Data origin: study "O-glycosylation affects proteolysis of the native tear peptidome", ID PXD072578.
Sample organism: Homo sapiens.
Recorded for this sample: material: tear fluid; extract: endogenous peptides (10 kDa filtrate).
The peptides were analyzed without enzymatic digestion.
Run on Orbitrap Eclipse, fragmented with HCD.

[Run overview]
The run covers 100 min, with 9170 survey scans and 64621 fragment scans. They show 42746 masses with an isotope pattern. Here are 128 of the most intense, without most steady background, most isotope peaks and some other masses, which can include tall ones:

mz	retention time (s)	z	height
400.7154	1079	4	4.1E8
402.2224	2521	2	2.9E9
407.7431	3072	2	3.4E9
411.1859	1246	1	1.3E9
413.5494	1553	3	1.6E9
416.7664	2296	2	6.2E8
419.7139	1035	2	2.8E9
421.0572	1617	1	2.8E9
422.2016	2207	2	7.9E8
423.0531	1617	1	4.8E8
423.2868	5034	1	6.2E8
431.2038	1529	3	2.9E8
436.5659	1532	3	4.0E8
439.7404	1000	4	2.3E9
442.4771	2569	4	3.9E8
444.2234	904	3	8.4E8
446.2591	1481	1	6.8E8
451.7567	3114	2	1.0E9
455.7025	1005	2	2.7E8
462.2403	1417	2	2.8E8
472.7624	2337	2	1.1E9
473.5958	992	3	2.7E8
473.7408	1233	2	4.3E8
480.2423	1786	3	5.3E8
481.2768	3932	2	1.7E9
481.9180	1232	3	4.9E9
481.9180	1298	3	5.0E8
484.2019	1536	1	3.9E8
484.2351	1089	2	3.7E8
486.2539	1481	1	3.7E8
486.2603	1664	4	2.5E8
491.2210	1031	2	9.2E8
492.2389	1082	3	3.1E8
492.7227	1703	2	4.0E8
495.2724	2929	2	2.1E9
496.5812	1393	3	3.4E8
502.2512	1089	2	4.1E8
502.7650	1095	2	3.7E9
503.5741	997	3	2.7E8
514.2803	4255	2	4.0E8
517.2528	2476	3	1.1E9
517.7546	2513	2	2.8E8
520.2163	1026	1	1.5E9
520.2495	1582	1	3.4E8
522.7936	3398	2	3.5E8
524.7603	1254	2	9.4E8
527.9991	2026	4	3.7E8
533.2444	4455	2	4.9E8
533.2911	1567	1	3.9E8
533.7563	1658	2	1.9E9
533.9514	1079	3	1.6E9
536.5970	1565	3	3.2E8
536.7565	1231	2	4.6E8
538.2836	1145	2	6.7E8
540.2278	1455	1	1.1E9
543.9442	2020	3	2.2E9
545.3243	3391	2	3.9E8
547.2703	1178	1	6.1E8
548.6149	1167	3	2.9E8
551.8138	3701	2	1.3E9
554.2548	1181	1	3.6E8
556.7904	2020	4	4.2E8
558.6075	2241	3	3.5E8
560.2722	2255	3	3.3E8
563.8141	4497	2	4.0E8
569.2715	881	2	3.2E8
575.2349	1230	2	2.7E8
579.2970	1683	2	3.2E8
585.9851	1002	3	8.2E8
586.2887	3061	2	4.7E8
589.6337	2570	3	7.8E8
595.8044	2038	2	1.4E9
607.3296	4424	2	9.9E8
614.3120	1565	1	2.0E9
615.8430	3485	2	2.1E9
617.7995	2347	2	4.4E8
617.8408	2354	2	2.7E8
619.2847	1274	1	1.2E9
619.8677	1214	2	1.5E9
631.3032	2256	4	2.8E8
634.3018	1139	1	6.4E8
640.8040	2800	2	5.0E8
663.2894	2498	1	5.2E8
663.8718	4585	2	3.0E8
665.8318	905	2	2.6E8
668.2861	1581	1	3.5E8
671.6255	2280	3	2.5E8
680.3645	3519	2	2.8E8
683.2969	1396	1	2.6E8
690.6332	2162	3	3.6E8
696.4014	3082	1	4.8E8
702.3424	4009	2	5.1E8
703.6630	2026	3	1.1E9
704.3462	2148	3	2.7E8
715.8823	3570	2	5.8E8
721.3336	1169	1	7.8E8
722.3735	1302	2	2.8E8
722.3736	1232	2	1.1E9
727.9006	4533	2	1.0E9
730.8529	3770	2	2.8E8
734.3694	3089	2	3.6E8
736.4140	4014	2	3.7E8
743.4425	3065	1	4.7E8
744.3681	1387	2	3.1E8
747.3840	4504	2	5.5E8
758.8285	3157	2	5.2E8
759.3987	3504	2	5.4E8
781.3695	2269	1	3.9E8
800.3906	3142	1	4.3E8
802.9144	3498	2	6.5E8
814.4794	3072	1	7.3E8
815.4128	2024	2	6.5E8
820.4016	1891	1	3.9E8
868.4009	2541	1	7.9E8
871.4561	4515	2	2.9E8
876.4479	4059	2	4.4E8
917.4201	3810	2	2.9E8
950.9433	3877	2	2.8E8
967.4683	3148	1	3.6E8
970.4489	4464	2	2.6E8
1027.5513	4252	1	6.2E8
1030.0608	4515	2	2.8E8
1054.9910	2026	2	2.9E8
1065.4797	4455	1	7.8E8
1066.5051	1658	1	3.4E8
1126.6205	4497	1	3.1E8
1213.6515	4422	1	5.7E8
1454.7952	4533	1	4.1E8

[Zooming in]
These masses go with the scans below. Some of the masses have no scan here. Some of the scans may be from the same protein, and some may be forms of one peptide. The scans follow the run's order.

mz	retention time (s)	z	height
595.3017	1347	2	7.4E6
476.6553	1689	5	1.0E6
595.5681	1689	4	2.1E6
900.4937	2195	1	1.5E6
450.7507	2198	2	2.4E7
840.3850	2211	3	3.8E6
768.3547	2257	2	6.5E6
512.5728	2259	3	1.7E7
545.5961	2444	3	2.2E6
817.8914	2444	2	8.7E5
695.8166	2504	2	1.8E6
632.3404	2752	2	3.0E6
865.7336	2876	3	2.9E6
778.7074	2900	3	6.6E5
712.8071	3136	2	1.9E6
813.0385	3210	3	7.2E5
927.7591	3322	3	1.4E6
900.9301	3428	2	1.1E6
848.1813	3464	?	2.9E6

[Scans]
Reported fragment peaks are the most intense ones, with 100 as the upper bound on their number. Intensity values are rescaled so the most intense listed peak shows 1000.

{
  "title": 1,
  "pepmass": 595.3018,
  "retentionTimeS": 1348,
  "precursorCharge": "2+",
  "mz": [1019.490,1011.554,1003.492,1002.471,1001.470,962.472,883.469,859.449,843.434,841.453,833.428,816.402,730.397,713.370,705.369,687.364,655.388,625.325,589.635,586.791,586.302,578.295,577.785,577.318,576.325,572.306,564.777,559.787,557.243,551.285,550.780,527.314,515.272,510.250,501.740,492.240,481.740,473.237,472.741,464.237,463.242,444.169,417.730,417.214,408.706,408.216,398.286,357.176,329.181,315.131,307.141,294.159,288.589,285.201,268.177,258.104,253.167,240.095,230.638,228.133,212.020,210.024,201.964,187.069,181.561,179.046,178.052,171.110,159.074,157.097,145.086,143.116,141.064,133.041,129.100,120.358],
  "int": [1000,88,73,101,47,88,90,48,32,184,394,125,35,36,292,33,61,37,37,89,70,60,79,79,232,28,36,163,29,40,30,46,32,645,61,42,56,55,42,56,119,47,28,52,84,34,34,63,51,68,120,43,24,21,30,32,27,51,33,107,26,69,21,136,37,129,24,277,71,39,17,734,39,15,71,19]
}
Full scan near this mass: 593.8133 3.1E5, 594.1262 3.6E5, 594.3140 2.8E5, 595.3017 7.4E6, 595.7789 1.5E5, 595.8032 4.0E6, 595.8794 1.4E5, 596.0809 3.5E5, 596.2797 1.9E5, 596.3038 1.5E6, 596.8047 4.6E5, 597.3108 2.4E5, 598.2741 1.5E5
Likeliest peptide: AVGEQELRKC(cam)
P(correct): 99%
From: Lactotransferrin (LTF, P02788)
Ions assigned: 179.046 is y1 +C(cam), 307.141 is y2 +K, 463.242 is y3 +R, 576.325 is y4 +L, 705.369 is y5 +E, 833.428 is y6 +Q, 417.214 is y6 2+, 962.472 is y7 +E, 481.740 is y7 2+, 1019.490 is y8 +G, 510.250 is y8 2+, 559.787 is y9 2+ +V, 171.110 is b2 +AV, 228.133 is b3 +G, 357.176 is b4 +E, 883.469 is b8, 1011.554 is b9 +K, 687.364 is y5-H2O, 816.402 is y6-NH3, 408.216 is y6-H2O 2+, 408.706 is y6-NH3 2+, 472.741 is y7-H2O 2+, 1001.470 is y8-H2O, 1002.471 is y8-NH3, 501.740 is y8-NH3 2+, 550.780 is y9-H2O 2+, 143.116 is a2, 329.181 is a4, 586.302 is p-H2O 2+, 586.791 is p-NH3 2+, 129.100 is internal VG-CO, 157.097 is internal VG, 187.069 is internal GE, 285.201 is internal RK, 315.131 is internal GEQ, 398.286 is internal LRK, 444.169 is internal GEQE, 133.041 is imm. C(cam), 551.285 is y9-H2O 2+ iso1

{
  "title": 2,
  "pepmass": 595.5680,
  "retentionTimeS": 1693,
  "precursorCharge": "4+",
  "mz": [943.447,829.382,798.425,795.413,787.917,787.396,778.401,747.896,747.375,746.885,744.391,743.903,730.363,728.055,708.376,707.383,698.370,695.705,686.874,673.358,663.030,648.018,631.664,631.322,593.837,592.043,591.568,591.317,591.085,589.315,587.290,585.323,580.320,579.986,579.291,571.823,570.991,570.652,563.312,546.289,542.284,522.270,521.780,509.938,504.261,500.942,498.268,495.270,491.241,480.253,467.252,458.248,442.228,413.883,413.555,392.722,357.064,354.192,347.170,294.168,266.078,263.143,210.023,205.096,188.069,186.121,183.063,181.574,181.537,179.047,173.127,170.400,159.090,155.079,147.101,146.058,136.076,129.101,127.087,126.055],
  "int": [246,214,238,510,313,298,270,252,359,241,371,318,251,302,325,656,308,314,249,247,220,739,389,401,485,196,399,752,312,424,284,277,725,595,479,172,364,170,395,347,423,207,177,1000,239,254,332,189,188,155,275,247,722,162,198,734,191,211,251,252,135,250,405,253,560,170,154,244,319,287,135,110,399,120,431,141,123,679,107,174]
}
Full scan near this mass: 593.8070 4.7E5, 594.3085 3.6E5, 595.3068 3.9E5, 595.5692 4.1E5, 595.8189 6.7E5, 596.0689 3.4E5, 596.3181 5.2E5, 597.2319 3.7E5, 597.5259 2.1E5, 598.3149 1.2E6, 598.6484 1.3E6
Likeliest peptide: AVVRRSDTSLTWNSVKGKKSC(cam)
P(correct): 99%
From: Lactotransferrin (LTF, P02788)
Ions assigned: 179.047 is y1 +C(cam), 266.078 is y2 +S, 522.270 is y4 +KK, 579.291 is y5 +G, 707.383 is y6 +K, 354.192 is y6 2+, 504.261 is y9 2+ +NSV, 747.896 is y13 2+, 798.425 is y14 2+ +T, 392.722 is b7 2+, 593.837 is b11 2+, 686.874 is b12 2+ +W, 458.248 is b12 3+, 743.903 is b13 2+ +N, 787.396 is b14 2+ +S, 495.270 is y9-H2O 2+, 585.323 is b11-NH3 2+, 778.401 is b14-H2O 2+, 591.317 is p-NH3 4+, 159.090 is imm. W, 591.568 is p-NH3 4+ iso1

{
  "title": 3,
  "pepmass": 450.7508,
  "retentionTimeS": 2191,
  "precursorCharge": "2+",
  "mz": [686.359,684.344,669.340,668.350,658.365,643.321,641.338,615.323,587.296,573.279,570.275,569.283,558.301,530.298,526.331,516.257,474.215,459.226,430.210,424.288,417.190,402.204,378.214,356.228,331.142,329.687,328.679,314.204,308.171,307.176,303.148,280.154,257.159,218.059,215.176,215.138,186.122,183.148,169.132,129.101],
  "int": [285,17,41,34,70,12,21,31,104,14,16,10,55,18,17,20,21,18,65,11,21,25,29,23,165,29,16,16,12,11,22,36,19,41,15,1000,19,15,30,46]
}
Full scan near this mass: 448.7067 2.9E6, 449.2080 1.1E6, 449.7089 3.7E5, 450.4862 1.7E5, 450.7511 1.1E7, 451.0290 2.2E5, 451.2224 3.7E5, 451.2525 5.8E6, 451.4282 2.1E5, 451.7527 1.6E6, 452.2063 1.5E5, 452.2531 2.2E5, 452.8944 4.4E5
Likeliest peptide: AGKC(cam)GLVPV
P(correct): 99%
From: Lactotransferrin (LTF, P02788) (or a close relative)
Ions assigned: 215.138 is y2 +PV, 314.204 is y3 +V, 257.159 is b3 +AGK, 417.190 is b4 +C(cam), 474.215 is b5 +G, 587.296 is b6 +L, 686.359 is b7 +V, 378.214 is y7-NH3 2+, 569.283 is b6-H2O, 570.275 is b6-NH3, 668.350 is b7-H2O, 669.340 is b7-NH3, 658.365 is a7, 186.122 is internal GK, 218.059 is internal C(cam)G, 331.142 is internal C(cam)GL, 430.210 is internal C(cam)GLV

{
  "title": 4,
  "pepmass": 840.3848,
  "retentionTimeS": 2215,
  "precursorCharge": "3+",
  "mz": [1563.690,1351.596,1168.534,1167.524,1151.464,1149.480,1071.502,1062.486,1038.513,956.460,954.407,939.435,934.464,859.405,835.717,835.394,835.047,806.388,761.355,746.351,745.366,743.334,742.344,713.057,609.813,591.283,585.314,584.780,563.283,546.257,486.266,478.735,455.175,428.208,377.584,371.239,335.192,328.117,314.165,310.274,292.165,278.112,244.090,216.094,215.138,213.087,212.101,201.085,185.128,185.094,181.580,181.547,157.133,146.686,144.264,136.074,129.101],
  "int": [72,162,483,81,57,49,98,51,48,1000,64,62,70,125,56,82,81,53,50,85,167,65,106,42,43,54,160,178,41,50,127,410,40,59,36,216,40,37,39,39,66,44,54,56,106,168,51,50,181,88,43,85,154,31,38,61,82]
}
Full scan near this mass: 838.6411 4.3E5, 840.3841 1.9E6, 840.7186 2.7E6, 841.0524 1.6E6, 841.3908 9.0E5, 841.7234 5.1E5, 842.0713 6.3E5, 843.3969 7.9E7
Likeliest peptide: LAENYKSQQSSDPDPNC(cam)VDRPV
P(correct): 99%
From: Lactotransferrin (LTF, P02788)
Ions assigned: 215.138 is y2 +PV, 371.239 is y3 +R, 486.266 is y4 +D, 745.366 is y6 +C(cam)V, 859.405 is y7 +N, 956.460 is y8 +P, 478.735 is y8 2+, 1071.502 is y9 +D, 1168.534 is y10 +P, 584.780 is y10 2+, 185.128 is b2 +LA, 428.208 is b4 +EN, 591.283 is b5 +Y, 806.388 is b7 +KS, 934.464 is b8 +Q, 1351.596 is b12, 1563.690 is b14 +PD, 939.435 is y8-NH3, 157.133 is a2, 563.283 is a5, 185.094 is internal DP-CO, 201.085 is internal AE, 212.101 is internal PN, 213.087 is internal DP, 244.090 is internal EN, 278.112 is internal NY, 292.165 is internal YK, 136.074 is imm. Y

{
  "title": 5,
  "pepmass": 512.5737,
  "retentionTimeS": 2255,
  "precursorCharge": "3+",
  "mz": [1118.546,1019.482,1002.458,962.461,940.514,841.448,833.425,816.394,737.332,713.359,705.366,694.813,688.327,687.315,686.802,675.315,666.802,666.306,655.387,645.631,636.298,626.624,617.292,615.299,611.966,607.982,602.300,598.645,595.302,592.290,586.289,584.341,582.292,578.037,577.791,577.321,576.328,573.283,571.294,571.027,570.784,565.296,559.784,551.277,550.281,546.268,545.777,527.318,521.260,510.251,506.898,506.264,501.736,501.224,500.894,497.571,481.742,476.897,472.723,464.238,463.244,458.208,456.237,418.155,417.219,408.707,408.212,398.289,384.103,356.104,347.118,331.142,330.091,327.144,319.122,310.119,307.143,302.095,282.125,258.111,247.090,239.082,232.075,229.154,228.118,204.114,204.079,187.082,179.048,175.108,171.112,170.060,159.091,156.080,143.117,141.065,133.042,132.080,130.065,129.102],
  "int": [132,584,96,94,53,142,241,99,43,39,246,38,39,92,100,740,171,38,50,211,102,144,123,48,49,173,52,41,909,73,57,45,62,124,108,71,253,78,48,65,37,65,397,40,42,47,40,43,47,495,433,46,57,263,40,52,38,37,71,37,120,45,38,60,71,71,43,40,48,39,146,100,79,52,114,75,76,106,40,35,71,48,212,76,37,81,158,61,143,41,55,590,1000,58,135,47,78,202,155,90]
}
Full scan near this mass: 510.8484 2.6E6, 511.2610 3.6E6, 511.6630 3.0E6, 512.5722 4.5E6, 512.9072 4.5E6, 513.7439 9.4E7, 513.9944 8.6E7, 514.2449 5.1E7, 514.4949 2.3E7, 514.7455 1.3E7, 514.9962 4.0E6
Against scan 1, this peptide measures about 346.11 Da heavier. The peaks in common include that scan's y5, y6, y6 2+, y7, y7 2+, y8, y8 2+ and y9 2+.
Likeliest peptide: WC(cam)AVGEQELRKC(cam)
P(correct): 99%
From: Lactotransferrin (LTF, P02788)
Ions assigned: 179.048 is y1 +C(cam), 307.143 is y2 +K, 463.244 is y3 +R, 576.328 is y4 +L, 705.366 is y5 +E, 833.425 is y6 +Q, 417.219 is y6 2+, 962.461 is y7 +E, 481.742 is y7 2+, 1019.482 is y8 +G, 510.251 is y8 2+, 1118.546 is y9 +V, 559.784 is y9 2+, 595.302 is y10 2+ +A, 675.315 is y11 2+ +C(cam), 347.118 is b2 +WC(cam), 418.155 is b3 +A, 615.299 is b10 2+, 816.394 is y6-NH3, 408.212 is y6-H2O 2+, 408.707 is y6-NH3 2+, 1002.458 is y8-NH3, 501.736 is y8-NH3 2+, 551.277 is y9-NH3 2+, 586.289 is y10-H2O 2+, 666.306 is y11-H2O 2+, 666.802 is y11-NH3 2+, 319.122 is a2, 506.898 is p-NH3 3+, 143.117 is internal AV-CO, 171.112 is internal AV, 204.079 is internal C(cam)A-CO, 232.075 is internal C(cam)A, 331.142 is internal C(cam)AV, 398.289 is internal LRK, 133.042 is imm. C(cam), 159.091 is imm. W

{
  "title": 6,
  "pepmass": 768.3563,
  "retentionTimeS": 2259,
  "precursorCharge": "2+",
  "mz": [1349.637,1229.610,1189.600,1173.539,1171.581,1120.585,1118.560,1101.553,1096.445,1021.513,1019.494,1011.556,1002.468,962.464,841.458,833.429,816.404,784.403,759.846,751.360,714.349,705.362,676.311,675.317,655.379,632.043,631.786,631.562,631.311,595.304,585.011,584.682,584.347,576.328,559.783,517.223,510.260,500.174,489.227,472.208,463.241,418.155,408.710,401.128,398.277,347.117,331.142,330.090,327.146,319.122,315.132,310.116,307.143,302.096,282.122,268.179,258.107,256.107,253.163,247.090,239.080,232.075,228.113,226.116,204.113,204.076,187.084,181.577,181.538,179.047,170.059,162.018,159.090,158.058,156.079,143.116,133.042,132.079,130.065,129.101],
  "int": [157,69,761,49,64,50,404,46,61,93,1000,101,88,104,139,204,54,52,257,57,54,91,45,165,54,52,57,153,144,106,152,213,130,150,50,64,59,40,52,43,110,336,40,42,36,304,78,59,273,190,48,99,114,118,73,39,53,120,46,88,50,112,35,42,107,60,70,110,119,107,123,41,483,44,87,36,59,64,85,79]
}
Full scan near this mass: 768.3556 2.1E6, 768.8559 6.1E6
Same neutral mass as scan 5, in a different charge state and at about the same time. The peaks in common include scan 5's y4, y6, y7, y8, y9, y9 2+, y10 2+ and y11 2+.
Likeliest peptide: WC(cam)AVGEQELRKC(cam)
P(correct): 99%
From: Lactotransferrin (LTF, P02788)
Ions assigned: 179.047 is y1 +C(cam), 307.143 is y2 +K, 463.241 is y3 +R, 576.328 is y4 +L, 833.429 is y6 +QE, 962.464 is y7 +E, 1019.494 is y8 +G, 1118.560 is y9 +V, 559.783 is y9 2+, 1189.600 is y10 +A, 595.304 is y10 2+, 1349.637 is y11 +C(cam), 675.317 is y11 2+, 347.117 is b2 +WC(cam), 418.155 is b3 +A, 517.223 is b4 +V, 816.404 is y6-NH3, 408.710 is y6-NH3 2+, 1002.468 is y8-NH3, 1171.581 is y10-H2O, 319.122 is a2, 489.227 is a4, 759.846 is p-NH3 2+, 232.075 is internal C(cam)A, 258.107 is internal EQ, 315.132 is internal GEQ, 331.142 is internal C(cam)AV, 133.042 is imm. C(cam), 159.090 is imm. W

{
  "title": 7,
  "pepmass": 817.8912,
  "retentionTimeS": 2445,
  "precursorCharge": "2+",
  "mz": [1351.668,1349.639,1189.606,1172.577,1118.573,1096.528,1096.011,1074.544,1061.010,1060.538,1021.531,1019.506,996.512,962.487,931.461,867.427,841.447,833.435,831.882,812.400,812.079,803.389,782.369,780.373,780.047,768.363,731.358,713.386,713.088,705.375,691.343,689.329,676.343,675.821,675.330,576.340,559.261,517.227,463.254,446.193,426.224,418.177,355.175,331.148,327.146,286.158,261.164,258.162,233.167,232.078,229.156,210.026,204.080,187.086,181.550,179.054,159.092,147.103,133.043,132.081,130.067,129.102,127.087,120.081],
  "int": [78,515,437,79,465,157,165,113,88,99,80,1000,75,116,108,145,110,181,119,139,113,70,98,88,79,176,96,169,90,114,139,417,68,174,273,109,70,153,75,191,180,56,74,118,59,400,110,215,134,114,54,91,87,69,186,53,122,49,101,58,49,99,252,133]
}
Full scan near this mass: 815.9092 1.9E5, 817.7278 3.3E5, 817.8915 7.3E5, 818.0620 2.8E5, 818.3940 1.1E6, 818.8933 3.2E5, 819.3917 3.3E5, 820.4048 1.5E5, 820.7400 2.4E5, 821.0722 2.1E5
Relative to scan 5, the neutral mass is about 99.07 Da heavier. Recurring here: scan 5's y3, y4, y5, y6 and y11 2+. Moved by the same mass: scan 5's b2 to 446.193 (b3 here), b3 to 517.227 (b4 here), y8 to 1118.573 (y9 here).
Likeliest peptide: VWC(cam)AVGEQELRKC(cam)
P(correct): 99%
From: Lactotransferrin (LTF, P02788)
Ions assigned: 463.254 is y3 +RKC(cam), 576.340 is y4 +L, 705.375 is y5 +E, 833.435 is y6 +Q, 962.487 is y7 +E, 1019.506 is y8 +G, 1118.573 is y9 +V, 1189.606 is y10 +A, 1349.639 is y11 +C(cam), 675.330 is y11 2+, 768.363 is y12 2+ +W, 286.158 is b2 +VW, 446.193 is b3 +C(cam), 517.227 is b4 +A, 1172.577 is y10-NH3, 258.162 is a2, 204.080 is internal C(cam)A-CO, 232.078 is internal C(cam)A, 331.148 is internal C(cam)AV, 133.043 is imm. C(cam), 159.092 is imm. W

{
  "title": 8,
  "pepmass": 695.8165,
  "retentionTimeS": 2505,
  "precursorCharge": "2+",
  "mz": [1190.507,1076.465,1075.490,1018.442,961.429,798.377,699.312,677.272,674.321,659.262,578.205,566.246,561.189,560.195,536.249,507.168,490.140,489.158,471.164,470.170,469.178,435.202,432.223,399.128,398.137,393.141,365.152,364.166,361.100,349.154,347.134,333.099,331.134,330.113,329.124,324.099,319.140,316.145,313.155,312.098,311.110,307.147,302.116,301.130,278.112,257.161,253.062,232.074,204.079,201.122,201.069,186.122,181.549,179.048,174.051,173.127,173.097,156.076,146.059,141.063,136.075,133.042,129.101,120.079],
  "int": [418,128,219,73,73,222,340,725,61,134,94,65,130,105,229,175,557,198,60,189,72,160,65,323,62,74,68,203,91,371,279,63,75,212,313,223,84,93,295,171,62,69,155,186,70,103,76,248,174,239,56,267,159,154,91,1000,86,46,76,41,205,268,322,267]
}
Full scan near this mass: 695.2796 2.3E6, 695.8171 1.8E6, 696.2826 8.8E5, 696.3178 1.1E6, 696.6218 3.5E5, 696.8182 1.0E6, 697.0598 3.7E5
Likeliest peptide: SLDGGYVYTAGKC(cam)
P(correct): 99%
From: Lactotransferrin (LTF, P02788)
Ions assigned: 179.048 is y1 +C(cam), 307.147 is y2 +K, 364.166 is y3 +G, 435.202 is y4 +A, 536.249 is y5 +T, 699.312 is y6 +Y, 798.377 is y7 +V, 961.429 is y8 +Y, 1075.490 is y10 +GG, 1190.507 is y11 +D, 201.122 is b2 +SL, 316.145 is b3 +D, 347.134 is y3-NH3, 674.321 is b7-H2O, 173.127 is a2, 257.161 is internal AGK, 278.112 is internal GGY, 393.141 is internal DGGY, 133.042 is imm. C(cam), 136.075 is imm. Y

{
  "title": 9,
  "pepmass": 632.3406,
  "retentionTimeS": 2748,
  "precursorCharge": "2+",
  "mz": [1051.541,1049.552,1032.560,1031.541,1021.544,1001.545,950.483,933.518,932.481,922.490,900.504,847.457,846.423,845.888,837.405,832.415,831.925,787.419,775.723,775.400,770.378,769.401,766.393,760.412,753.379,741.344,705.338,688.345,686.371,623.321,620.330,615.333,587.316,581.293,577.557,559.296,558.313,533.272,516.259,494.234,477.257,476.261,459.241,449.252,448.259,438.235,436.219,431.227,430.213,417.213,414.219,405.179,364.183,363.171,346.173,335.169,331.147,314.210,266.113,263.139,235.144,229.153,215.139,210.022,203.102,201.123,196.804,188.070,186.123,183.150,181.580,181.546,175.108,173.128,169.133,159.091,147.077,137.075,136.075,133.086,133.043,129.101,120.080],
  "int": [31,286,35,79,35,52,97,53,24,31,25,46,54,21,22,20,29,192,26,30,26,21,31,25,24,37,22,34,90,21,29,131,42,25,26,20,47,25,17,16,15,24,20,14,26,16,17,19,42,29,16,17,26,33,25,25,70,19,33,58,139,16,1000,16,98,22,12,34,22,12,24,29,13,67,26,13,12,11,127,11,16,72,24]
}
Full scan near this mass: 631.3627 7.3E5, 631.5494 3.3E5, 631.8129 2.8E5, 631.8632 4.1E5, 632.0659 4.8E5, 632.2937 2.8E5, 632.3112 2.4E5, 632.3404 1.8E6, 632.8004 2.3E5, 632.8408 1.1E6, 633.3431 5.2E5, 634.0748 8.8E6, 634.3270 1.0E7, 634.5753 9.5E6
Against scan 3, the neutral mass is about 363.18 Da heavier. The peaks in common include scan 3's y2 and y3. Shifted by that mass: scan 3's b3 to 620.330 (b6 here), b5 to 837.405 (b8 here), b6 to 950.483 (b9 here), b7 to 1049.552 (b10 here).
Likeliest peptide: VYTAGKC(cam)GLVPV
P(correct): 99%
From: Lactotransferrin (LTF, P02788)
Ions assigned: 215.139 is y2 +PV, 314.210 is y3 +V, 900.504 is y9, 1001.545 is y10 +T, 263.139 is b2 +VY, 364.183 is b3 +T, 620.330 is b6 +AGK, 837.405 is b8 +C(cam)G, 950.483 is b9 +L, 1049.552 is b10 +V, 346.173 is b3-H2O, 417.213 is b4-H2O, 932.481 is b9-H2O, 1031.541 is b10-H2O, 235.144 is a2, 922.490 is a9, 186.123 is internal GK, 331.147 is internal C(cam)GL, 430.213 is internal C(cam)GLV, 459.241 is internal KC(cam)GL, 133.043 is imm. C(cam), 136.075 is imm. Y

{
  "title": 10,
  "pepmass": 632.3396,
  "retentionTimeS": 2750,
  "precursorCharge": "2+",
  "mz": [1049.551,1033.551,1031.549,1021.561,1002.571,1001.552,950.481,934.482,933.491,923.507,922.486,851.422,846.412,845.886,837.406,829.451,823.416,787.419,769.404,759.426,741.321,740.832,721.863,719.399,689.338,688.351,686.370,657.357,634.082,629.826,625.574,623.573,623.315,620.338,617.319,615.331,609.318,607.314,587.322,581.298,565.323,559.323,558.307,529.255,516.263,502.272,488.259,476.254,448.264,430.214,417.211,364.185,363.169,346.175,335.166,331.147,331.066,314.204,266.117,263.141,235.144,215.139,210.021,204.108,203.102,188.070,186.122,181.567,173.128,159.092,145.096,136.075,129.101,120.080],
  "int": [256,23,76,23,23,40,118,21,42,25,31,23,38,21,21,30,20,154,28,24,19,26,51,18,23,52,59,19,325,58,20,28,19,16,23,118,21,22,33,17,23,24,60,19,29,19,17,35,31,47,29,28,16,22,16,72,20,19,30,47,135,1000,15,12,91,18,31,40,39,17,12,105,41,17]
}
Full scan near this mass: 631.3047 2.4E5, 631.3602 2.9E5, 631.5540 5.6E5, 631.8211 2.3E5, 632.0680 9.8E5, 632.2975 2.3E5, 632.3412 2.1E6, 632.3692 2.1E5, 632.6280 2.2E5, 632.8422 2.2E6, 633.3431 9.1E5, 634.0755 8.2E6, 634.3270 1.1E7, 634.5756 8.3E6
Same precursor as scan 9 and at about the same time. Shared peaks include that scan's b3, b6, b8, b9, b10, y2, y3 and y10.
Likeliest peptide: VYTAGKC(cam)GLVPV
P(correct): 99%
From: Lactotransferrin (LTF, P02788)
Ions assigned: 215.139 is y2 +PV, 314.204 is y3 +V, 829.451 is y8, 1001.552 is y10 +TA, 263.141 is b2 +VY, 364.185 is b3 +T, 620.338 is b6 +AGK, 837.406 is b8 +C(cam)G, 950.481 is b9 +L, 1049.551 is b10 +V, 346.175 is b3-H2O, 417.211 is b4-H2O, 1031.549 is b10-H2O, 516.263 is b10-H2O 2+, 235.144 is a2, 922.486 is a9, 186.122 is internal GK, 331.147 is internal C(cam)GL, 430.214 is internal C(cam)GLV, 136.075 is imm. Y

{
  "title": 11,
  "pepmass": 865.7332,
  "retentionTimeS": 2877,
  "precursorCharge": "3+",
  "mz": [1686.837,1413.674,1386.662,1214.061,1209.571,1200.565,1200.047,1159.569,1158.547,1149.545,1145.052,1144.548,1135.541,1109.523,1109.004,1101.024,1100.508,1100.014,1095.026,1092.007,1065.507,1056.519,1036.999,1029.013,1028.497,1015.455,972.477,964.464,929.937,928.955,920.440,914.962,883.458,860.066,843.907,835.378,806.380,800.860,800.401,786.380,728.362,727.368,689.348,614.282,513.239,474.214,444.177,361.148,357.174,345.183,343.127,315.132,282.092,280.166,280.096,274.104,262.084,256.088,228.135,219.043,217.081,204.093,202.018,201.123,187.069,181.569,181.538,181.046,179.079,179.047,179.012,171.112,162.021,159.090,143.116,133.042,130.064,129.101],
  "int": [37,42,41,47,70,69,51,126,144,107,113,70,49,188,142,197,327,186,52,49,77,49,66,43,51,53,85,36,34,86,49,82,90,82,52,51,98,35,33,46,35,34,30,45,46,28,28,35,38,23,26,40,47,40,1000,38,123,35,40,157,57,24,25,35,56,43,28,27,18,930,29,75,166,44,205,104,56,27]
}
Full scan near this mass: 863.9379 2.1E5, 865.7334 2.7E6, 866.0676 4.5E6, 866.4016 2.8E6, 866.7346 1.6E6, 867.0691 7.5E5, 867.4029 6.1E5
Compared with scan 1, this peptide measures about 1405.59 Da heavier. Recurring here: that scan's b2, b3, b4, b8 and y1.
Likeliest peptide: AVGEQELRKC(cam)NQWSGLSEGSVTC(cam)
P(correct): 99%
From: Lactotransferrin (LTF, P02788)
Ions assigned: 179.047 is y1 +C(cam), 280.096 is y2 +T, 171.112 is b2 +AV, 228.135 is b3 +G, 357.174 is b4 +E, 614.282 is b6 +QE, 727.368 is b7 +L, 883.458 is b8 +R, 1413.674 is b12, 800.401 is b13 2+ +W, 843.907 is b14 2+ +S, 928.955 is b16 2+ +GL, 972.477 is b17 2+ +S, 1036.999 is b18 2+ +E, 1065.507 is b19 2+ +G, 1109.004 is b20 2+ +S, 1158.547 is b21 2+ +V, 262.084 is y2-H2O, 361.148 is y3-H2O, 835.378 is b14-NH3 2+, 920.440 is b16-NH3 2+, 1028.497 is b18-NH3 2+, 1056.519 is b19-H2O 2+, 1100.014 is b20-H2O 2+, 1100.508 is b20-NH3 2+, 1149.545 is b21-H2O 2+, 1200.565 is b22-NH3 2+, 143.116 is a2, 860.066 is p-NH3 3+, 187.069 is internal GE, 201.123 is internal LS, 217.081 is internal SE, 274.104 is internal SEG, 315.132 is internal GEQ, 133.042 is imm. C(cam), 159.090 is imm. W

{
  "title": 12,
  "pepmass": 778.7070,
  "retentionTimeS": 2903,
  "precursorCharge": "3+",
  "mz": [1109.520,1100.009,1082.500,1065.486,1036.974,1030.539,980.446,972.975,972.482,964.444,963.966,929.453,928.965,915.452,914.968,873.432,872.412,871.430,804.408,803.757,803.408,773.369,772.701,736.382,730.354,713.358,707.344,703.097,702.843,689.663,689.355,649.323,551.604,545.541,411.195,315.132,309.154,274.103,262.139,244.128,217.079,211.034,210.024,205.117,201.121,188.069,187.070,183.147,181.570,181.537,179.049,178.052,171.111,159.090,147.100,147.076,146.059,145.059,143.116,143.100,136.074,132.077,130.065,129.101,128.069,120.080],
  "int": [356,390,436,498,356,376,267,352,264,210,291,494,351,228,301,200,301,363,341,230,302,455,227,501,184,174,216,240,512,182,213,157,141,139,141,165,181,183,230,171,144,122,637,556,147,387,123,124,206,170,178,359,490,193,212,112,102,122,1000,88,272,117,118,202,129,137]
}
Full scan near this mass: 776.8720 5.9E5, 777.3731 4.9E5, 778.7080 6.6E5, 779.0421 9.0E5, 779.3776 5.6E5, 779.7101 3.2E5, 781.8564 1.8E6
Against scan 11, this peptide measures about 261.08 Da lighter. The peaks in common include scan 11's b2, b16 2+, b17 2+ and b19 2+.
Likeliest peptide: AVGEQELRKC(cam)NQWSGLSEGSV
P(correct): 90%
From: Lactotransferrin (LTF, P02788)
Ions assigned: 205.117 is y2 +SV, 262.139 is y3 +G, 1082.500 is y19 2+, 171.111 is b2 +AV, 707.344 is b12 2+, 872.412 is b15 2+ +WSG, 928.965 is b16 2+ +L, 972.482 is b17 2+ +S, 1036.974 is b18 2+ +E, 1065.486 is b19 2+ +G, 244.128 is y3-H2O, 980.446 is y17-H2O 2+, 963.966 is b17-NH3 2+, 1100.009 is b20-H2O 2+, 143.116 is a2, 772.701 is p-H2O 3+, 274.103 is internal SEG, 159.090 is imm. W

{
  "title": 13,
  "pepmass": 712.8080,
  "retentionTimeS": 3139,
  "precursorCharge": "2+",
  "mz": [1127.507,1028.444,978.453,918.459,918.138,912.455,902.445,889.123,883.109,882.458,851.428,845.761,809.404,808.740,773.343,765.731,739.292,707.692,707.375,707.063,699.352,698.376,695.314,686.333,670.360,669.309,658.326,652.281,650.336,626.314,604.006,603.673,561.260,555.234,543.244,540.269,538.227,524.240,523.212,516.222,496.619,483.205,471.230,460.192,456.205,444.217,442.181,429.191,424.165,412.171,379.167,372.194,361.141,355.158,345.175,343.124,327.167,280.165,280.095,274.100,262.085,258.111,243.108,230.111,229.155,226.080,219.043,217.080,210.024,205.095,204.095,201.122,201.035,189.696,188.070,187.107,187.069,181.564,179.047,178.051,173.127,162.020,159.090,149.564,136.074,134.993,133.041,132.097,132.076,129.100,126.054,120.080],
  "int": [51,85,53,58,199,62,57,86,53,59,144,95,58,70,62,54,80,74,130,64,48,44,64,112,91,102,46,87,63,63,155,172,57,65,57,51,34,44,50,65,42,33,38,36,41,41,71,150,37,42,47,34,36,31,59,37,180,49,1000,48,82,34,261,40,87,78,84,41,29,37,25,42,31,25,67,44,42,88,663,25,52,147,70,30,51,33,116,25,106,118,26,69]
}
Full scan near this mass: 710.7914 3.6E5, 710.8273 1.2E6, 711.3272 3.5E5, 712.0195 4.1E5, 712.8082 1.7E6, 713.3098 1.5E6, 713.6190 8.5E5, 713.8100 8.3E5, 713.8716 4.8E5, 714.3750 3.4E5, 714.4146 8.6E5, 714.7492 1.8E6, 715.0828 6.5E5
Likeliest peptide: NQWSGLSEGSVTC(cam)
P(correct): 99%
From: Lactotransferrin (LTF, P02788)
Ions assigned: 179.047 is y1 +C(cam), 280.095 is y2 +T, 379.167 is y3 +V, 523.212 is y5 +GS, 739.292 is y7 +SE, 243.108 is b2 +NQ, 429.191 is b3 +W, 516.222 is b4 +S, 686.333 is b6 +GL, 773.343 is b7 +S, 262.085 is y2-H2O, 226.080 is b2-NH3, 555.234 is b5-H2O, 669.309 is b6-NH3, 1028.444 is b10-H2O, 1127.507 is b11-H2O, 658.326 is a6, 274.100 is internal SEG, 345.175 is internal SGLS, 133.041 is imm. C(cam), 159.090 is imm. W

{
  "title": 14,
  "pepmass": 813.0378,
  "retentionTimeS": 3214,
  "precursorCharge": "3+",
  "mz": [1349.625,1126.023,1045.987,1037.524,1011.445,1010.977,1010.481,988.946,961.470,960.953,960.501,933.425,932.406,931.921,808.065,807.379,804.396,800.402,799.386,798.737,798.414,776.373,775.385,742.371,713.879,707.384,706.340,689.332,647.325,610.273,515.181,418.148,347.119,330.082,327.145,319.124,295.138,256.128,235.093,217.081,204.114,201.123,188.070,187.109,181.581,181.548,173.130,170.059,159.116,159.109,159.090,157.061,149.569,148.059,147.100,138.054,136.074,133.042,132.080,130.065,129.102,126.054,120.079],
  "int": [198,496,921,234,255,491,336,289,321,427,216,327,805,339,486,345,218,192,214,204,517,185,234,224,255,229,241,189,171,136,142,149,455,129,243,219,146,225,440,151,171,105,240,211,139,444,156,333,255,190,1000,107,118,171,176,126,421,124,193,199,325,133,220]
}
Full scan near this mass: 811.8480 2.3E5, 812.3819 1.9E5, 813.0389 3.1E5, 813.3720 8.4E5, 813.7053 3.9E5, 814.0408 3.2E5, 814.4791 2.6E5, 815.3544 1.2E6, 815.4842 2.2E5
Compared with scan 5, this peptide measures about 901.39 Da heavier. Shared peaks include that scan's b2 and b3. Moved by the same mass, divided by the ion's charge: scan 5's y8 2+ to 960.953 (y16 2+ here), y9 2+ to 1010.481 (y17 2+ here), y10 2+ to 1045.987 (y18 2+ here), y11 2+ to 1126.023 (y19 2+ here).
Likeliest peptide: WC(cam)AVGEQELRKC(cam)NQWSGLSE
P(correct): 90%
From: Lactotransferrin (LTF, P02788)
Ions assigned: 148.059 is y1 +E, 235.093 is y2 +S, 960.953 is y16 2+, 1010.481 is y17 2+ +V, 1045.987 is y18 2+ +A, 1126.023 is y19 2+ +C(cam), 347.119 is b2 +WC(cam), 418.148 is b3 +A, 217.081 is y2-H2O, 319.124 is a2, 807.379 is p-NH3 3+, 133.042 is imm. C(cam), 159.090 is imm. W, 1010.977 is y17 2+ iso1

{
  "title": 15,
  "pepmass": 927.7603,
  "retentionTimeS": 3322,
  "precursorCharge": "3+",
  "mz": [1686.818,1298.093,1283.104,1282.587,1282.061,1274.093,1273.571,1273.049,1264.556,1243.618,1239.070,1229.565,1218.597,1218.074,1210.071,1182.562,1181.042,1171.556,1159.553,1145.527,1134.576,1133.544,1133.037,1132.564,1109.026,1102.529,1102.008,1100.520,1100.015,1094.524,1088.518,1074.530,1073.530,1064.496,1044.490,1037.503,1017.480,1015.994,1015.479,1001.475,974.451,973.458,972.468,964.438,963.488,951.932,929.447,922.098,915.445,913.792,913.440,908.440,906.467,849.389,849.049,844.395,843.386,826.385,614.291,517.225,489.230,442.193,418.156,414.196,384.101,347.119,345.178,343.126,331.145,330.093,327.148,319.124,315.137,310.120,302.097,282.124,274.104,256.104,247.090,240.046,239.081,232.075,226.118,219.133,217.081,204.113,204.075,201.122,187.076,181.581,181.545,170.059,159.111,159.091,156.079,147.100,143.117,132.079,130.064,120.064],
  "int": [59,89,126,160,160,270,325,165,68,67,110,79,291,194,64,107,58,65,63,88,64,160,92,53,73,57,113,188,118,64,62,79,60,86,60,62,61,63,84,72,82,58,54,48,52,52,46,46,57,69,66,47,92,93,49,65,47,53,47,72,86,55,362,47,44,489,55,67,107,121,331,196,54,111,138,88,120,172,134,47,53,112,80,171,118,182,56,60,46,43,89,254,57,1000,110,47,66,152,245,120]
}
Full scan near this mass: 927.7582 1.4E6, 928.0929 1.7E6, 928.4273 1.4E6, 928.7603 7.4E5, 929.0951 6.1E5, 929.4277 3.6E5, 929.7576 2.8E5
Relative to scan 14, this peptide measures about 344.17 Da heavier. Shared peaks include that scan's b2 and b3. Shifted by that mass, divided by the ion's charge: scan 14's y16 2+ to 1133.037 (y20 2+ here), y17 2+ to 1182.562 (y21 2+ here), y18 2+ to 1218.074 (y22 2+ here), y19 2+ to 1298.093 (y23 2+ here).
Likeliest peptide: WC(cam)AVGEQELRKC(cam)NQWSGLSEGSVT
P(correct): 99%
From: Lactotransferrin (LTF, P02788)
Ions assigned: 120.064 is y1 +T, 219.133 is y2 +V, 1264.556 is y12, 1133.037 is y20 2+, 1182.562 is y21 2+ +V, 1218.074 is y22 2+ +A, 1298.093 is y23 2+ +C(cam), 347.119 is b2 +WC(cam), 418.156 is b3 +A, 517.225 is b4 +V, 1229.565 is b10, 973.458 is b15 2+, 1102.008 is b18 2+ +SGL, 1145.527 is b19 2+ +S, 1210.071 is b20 2+ +E, 1282.061 is b22 2+ +GS, 201.122 is y2-H2O, 345.178 is y4-H2O, 964.438 is b15-H2O 2+, 1273.049 is b22-H2O 2+, 1273.571 is b22-NH3 2+, 319.124 is a2, 489.230 is a4, 922.098 is p-NH3 3+, 274.104 is internal SEG, 331.145 is internal C(cam)AV, 414.196 is internal VGEQ, 159.091 is imm. W, 1133.544 is y20 2+ iso1

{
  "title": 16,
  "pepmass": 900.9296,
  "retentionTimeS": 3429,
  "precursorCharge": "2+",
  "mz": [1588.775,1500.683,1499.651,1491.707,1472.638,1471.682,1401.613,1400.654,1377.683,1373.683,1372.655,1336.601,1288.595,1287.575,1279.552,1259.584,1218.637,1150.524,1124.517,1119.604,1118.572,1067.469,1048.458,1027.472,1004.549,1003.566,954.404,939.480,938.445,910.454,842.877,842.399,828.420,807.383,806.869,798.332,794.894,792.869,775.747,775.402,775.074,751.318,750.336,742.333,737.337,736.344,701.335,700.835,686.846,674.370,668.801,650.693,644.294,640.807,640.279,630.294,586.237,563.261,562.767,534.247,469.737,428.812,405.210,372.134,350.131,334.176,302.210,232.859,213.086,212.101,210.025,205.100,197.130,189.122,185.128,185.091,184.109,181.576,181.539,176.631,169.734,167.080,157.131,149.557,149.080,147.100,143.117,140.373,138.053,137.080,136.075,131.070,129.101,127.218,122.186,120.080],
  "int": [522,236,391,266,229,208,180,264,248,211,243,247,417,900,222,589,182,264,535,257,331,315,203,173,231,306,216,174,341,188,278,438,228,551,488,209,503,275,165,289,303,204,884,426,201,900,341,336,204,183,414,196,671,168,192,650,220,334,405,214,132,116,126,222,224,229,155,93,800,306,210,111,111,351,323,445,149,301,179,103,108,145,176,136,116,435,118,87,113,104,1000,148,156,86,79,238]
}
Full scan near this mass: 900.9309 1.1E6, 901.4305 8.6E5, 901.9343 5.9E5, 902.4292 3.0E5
Likeliest peptide: PDPNC(cam)VDRPVEGYLAV
P(correct): 99%
From: Lactotransferrin (LTF, P02788)
Ions assigned: 189.122 is y2 +AV, 302.210 is y3 +L, 1003.566 is y9, 1118.572 is y10 +D, 1377.683 is y12 +C(cam)V, 1491.707 is y13 +N, 1588.775 is y14 +P, 794.894 is y14 2+, 213.086 is b2 +PD, 954.404 is b8, 1150.524 is b10 +PV, 1279.552 is b11 +E, 640.279 is b11 2+, 1336.601 is b12 +G, 668.801 is b12 2+, 1499.651 is b13 +Y, 750.336 is b13 2+, 806.869 is b14 2+ +L, 842.399 is b15 2+ +A, 185.091 is a2, 334.176 is internal GYL, 350.131 is internal EGY, 372.134 is internal PNC(cam), 405.210 is internal GYLA, 136.075 is imm. Y, 137.080 is imm. Y iso1

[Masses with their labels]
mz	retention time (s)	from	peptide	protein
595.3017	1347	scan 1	AVGEQELRKC(cam)	LTF
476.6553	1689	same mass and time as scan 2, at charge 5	AVVRRSDTSLTWNSVKGKKSC(cam)	LTF
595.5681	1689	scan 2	AVVRRSDTSLTWNSVKGKKSC(cam)	LTF
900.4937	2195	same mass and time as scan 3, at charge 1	AGKC(cam)GLVPV	LTF (or a close relative)
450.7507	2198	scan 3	AGKC(cam)GLVPV	LTF (or a close relative)
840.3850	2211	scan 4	LAENYKSQQSSDPDPNC(cam)VDRPV	LTF
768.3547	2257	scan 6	WC(cam)AVGEQELRKC(cam)	LTF
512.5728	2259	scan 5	WC(cam)AVGEQELRKC(cam)	LTF
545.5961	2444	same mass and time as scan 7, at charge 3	VWC(cam)AVGEQELRKC(cam)	LTF
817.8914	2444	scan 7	VWC(cam)AVGEQELRKC(cam)	LTF
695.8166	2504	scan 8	SLDGGYVYTAGKC(cam)	LTF
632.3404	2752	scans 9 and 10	VYTAGKC(cam)GLVPV	LTF
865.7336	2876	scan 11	AVGEQELRKC(cam)NQWSGLSEGSVTC(cam)	LTF
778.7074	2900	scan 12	AVGEQELRKC(cam)NQWSGLSEGSV	LTF
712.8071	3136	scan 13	NQWSGLSEGSVTC(cam)	LTF
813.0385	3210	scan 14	WC(cam)AVGEQELRKC(cam)NQWSGLSE	LTF
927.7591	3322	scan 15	WC(cam)AVGEQELRKC(cam)NQWSGLSEGSVT	LTF
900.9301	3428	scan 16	PDPNC(cam)VDRPVEGYLAV	LTF
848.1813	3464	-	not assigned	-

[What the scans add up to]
- Scans 1, 2, 3, 4, 5, 6, 7, 8, 9, 10, 11, 12, 13, 14, 15 and 16: 14 peptides of Lactotransferrin (LTF, P02788). These scans cover residues 365-390 and 412-478 of its 710 residues. 1 of the peptides could also come from a close relative.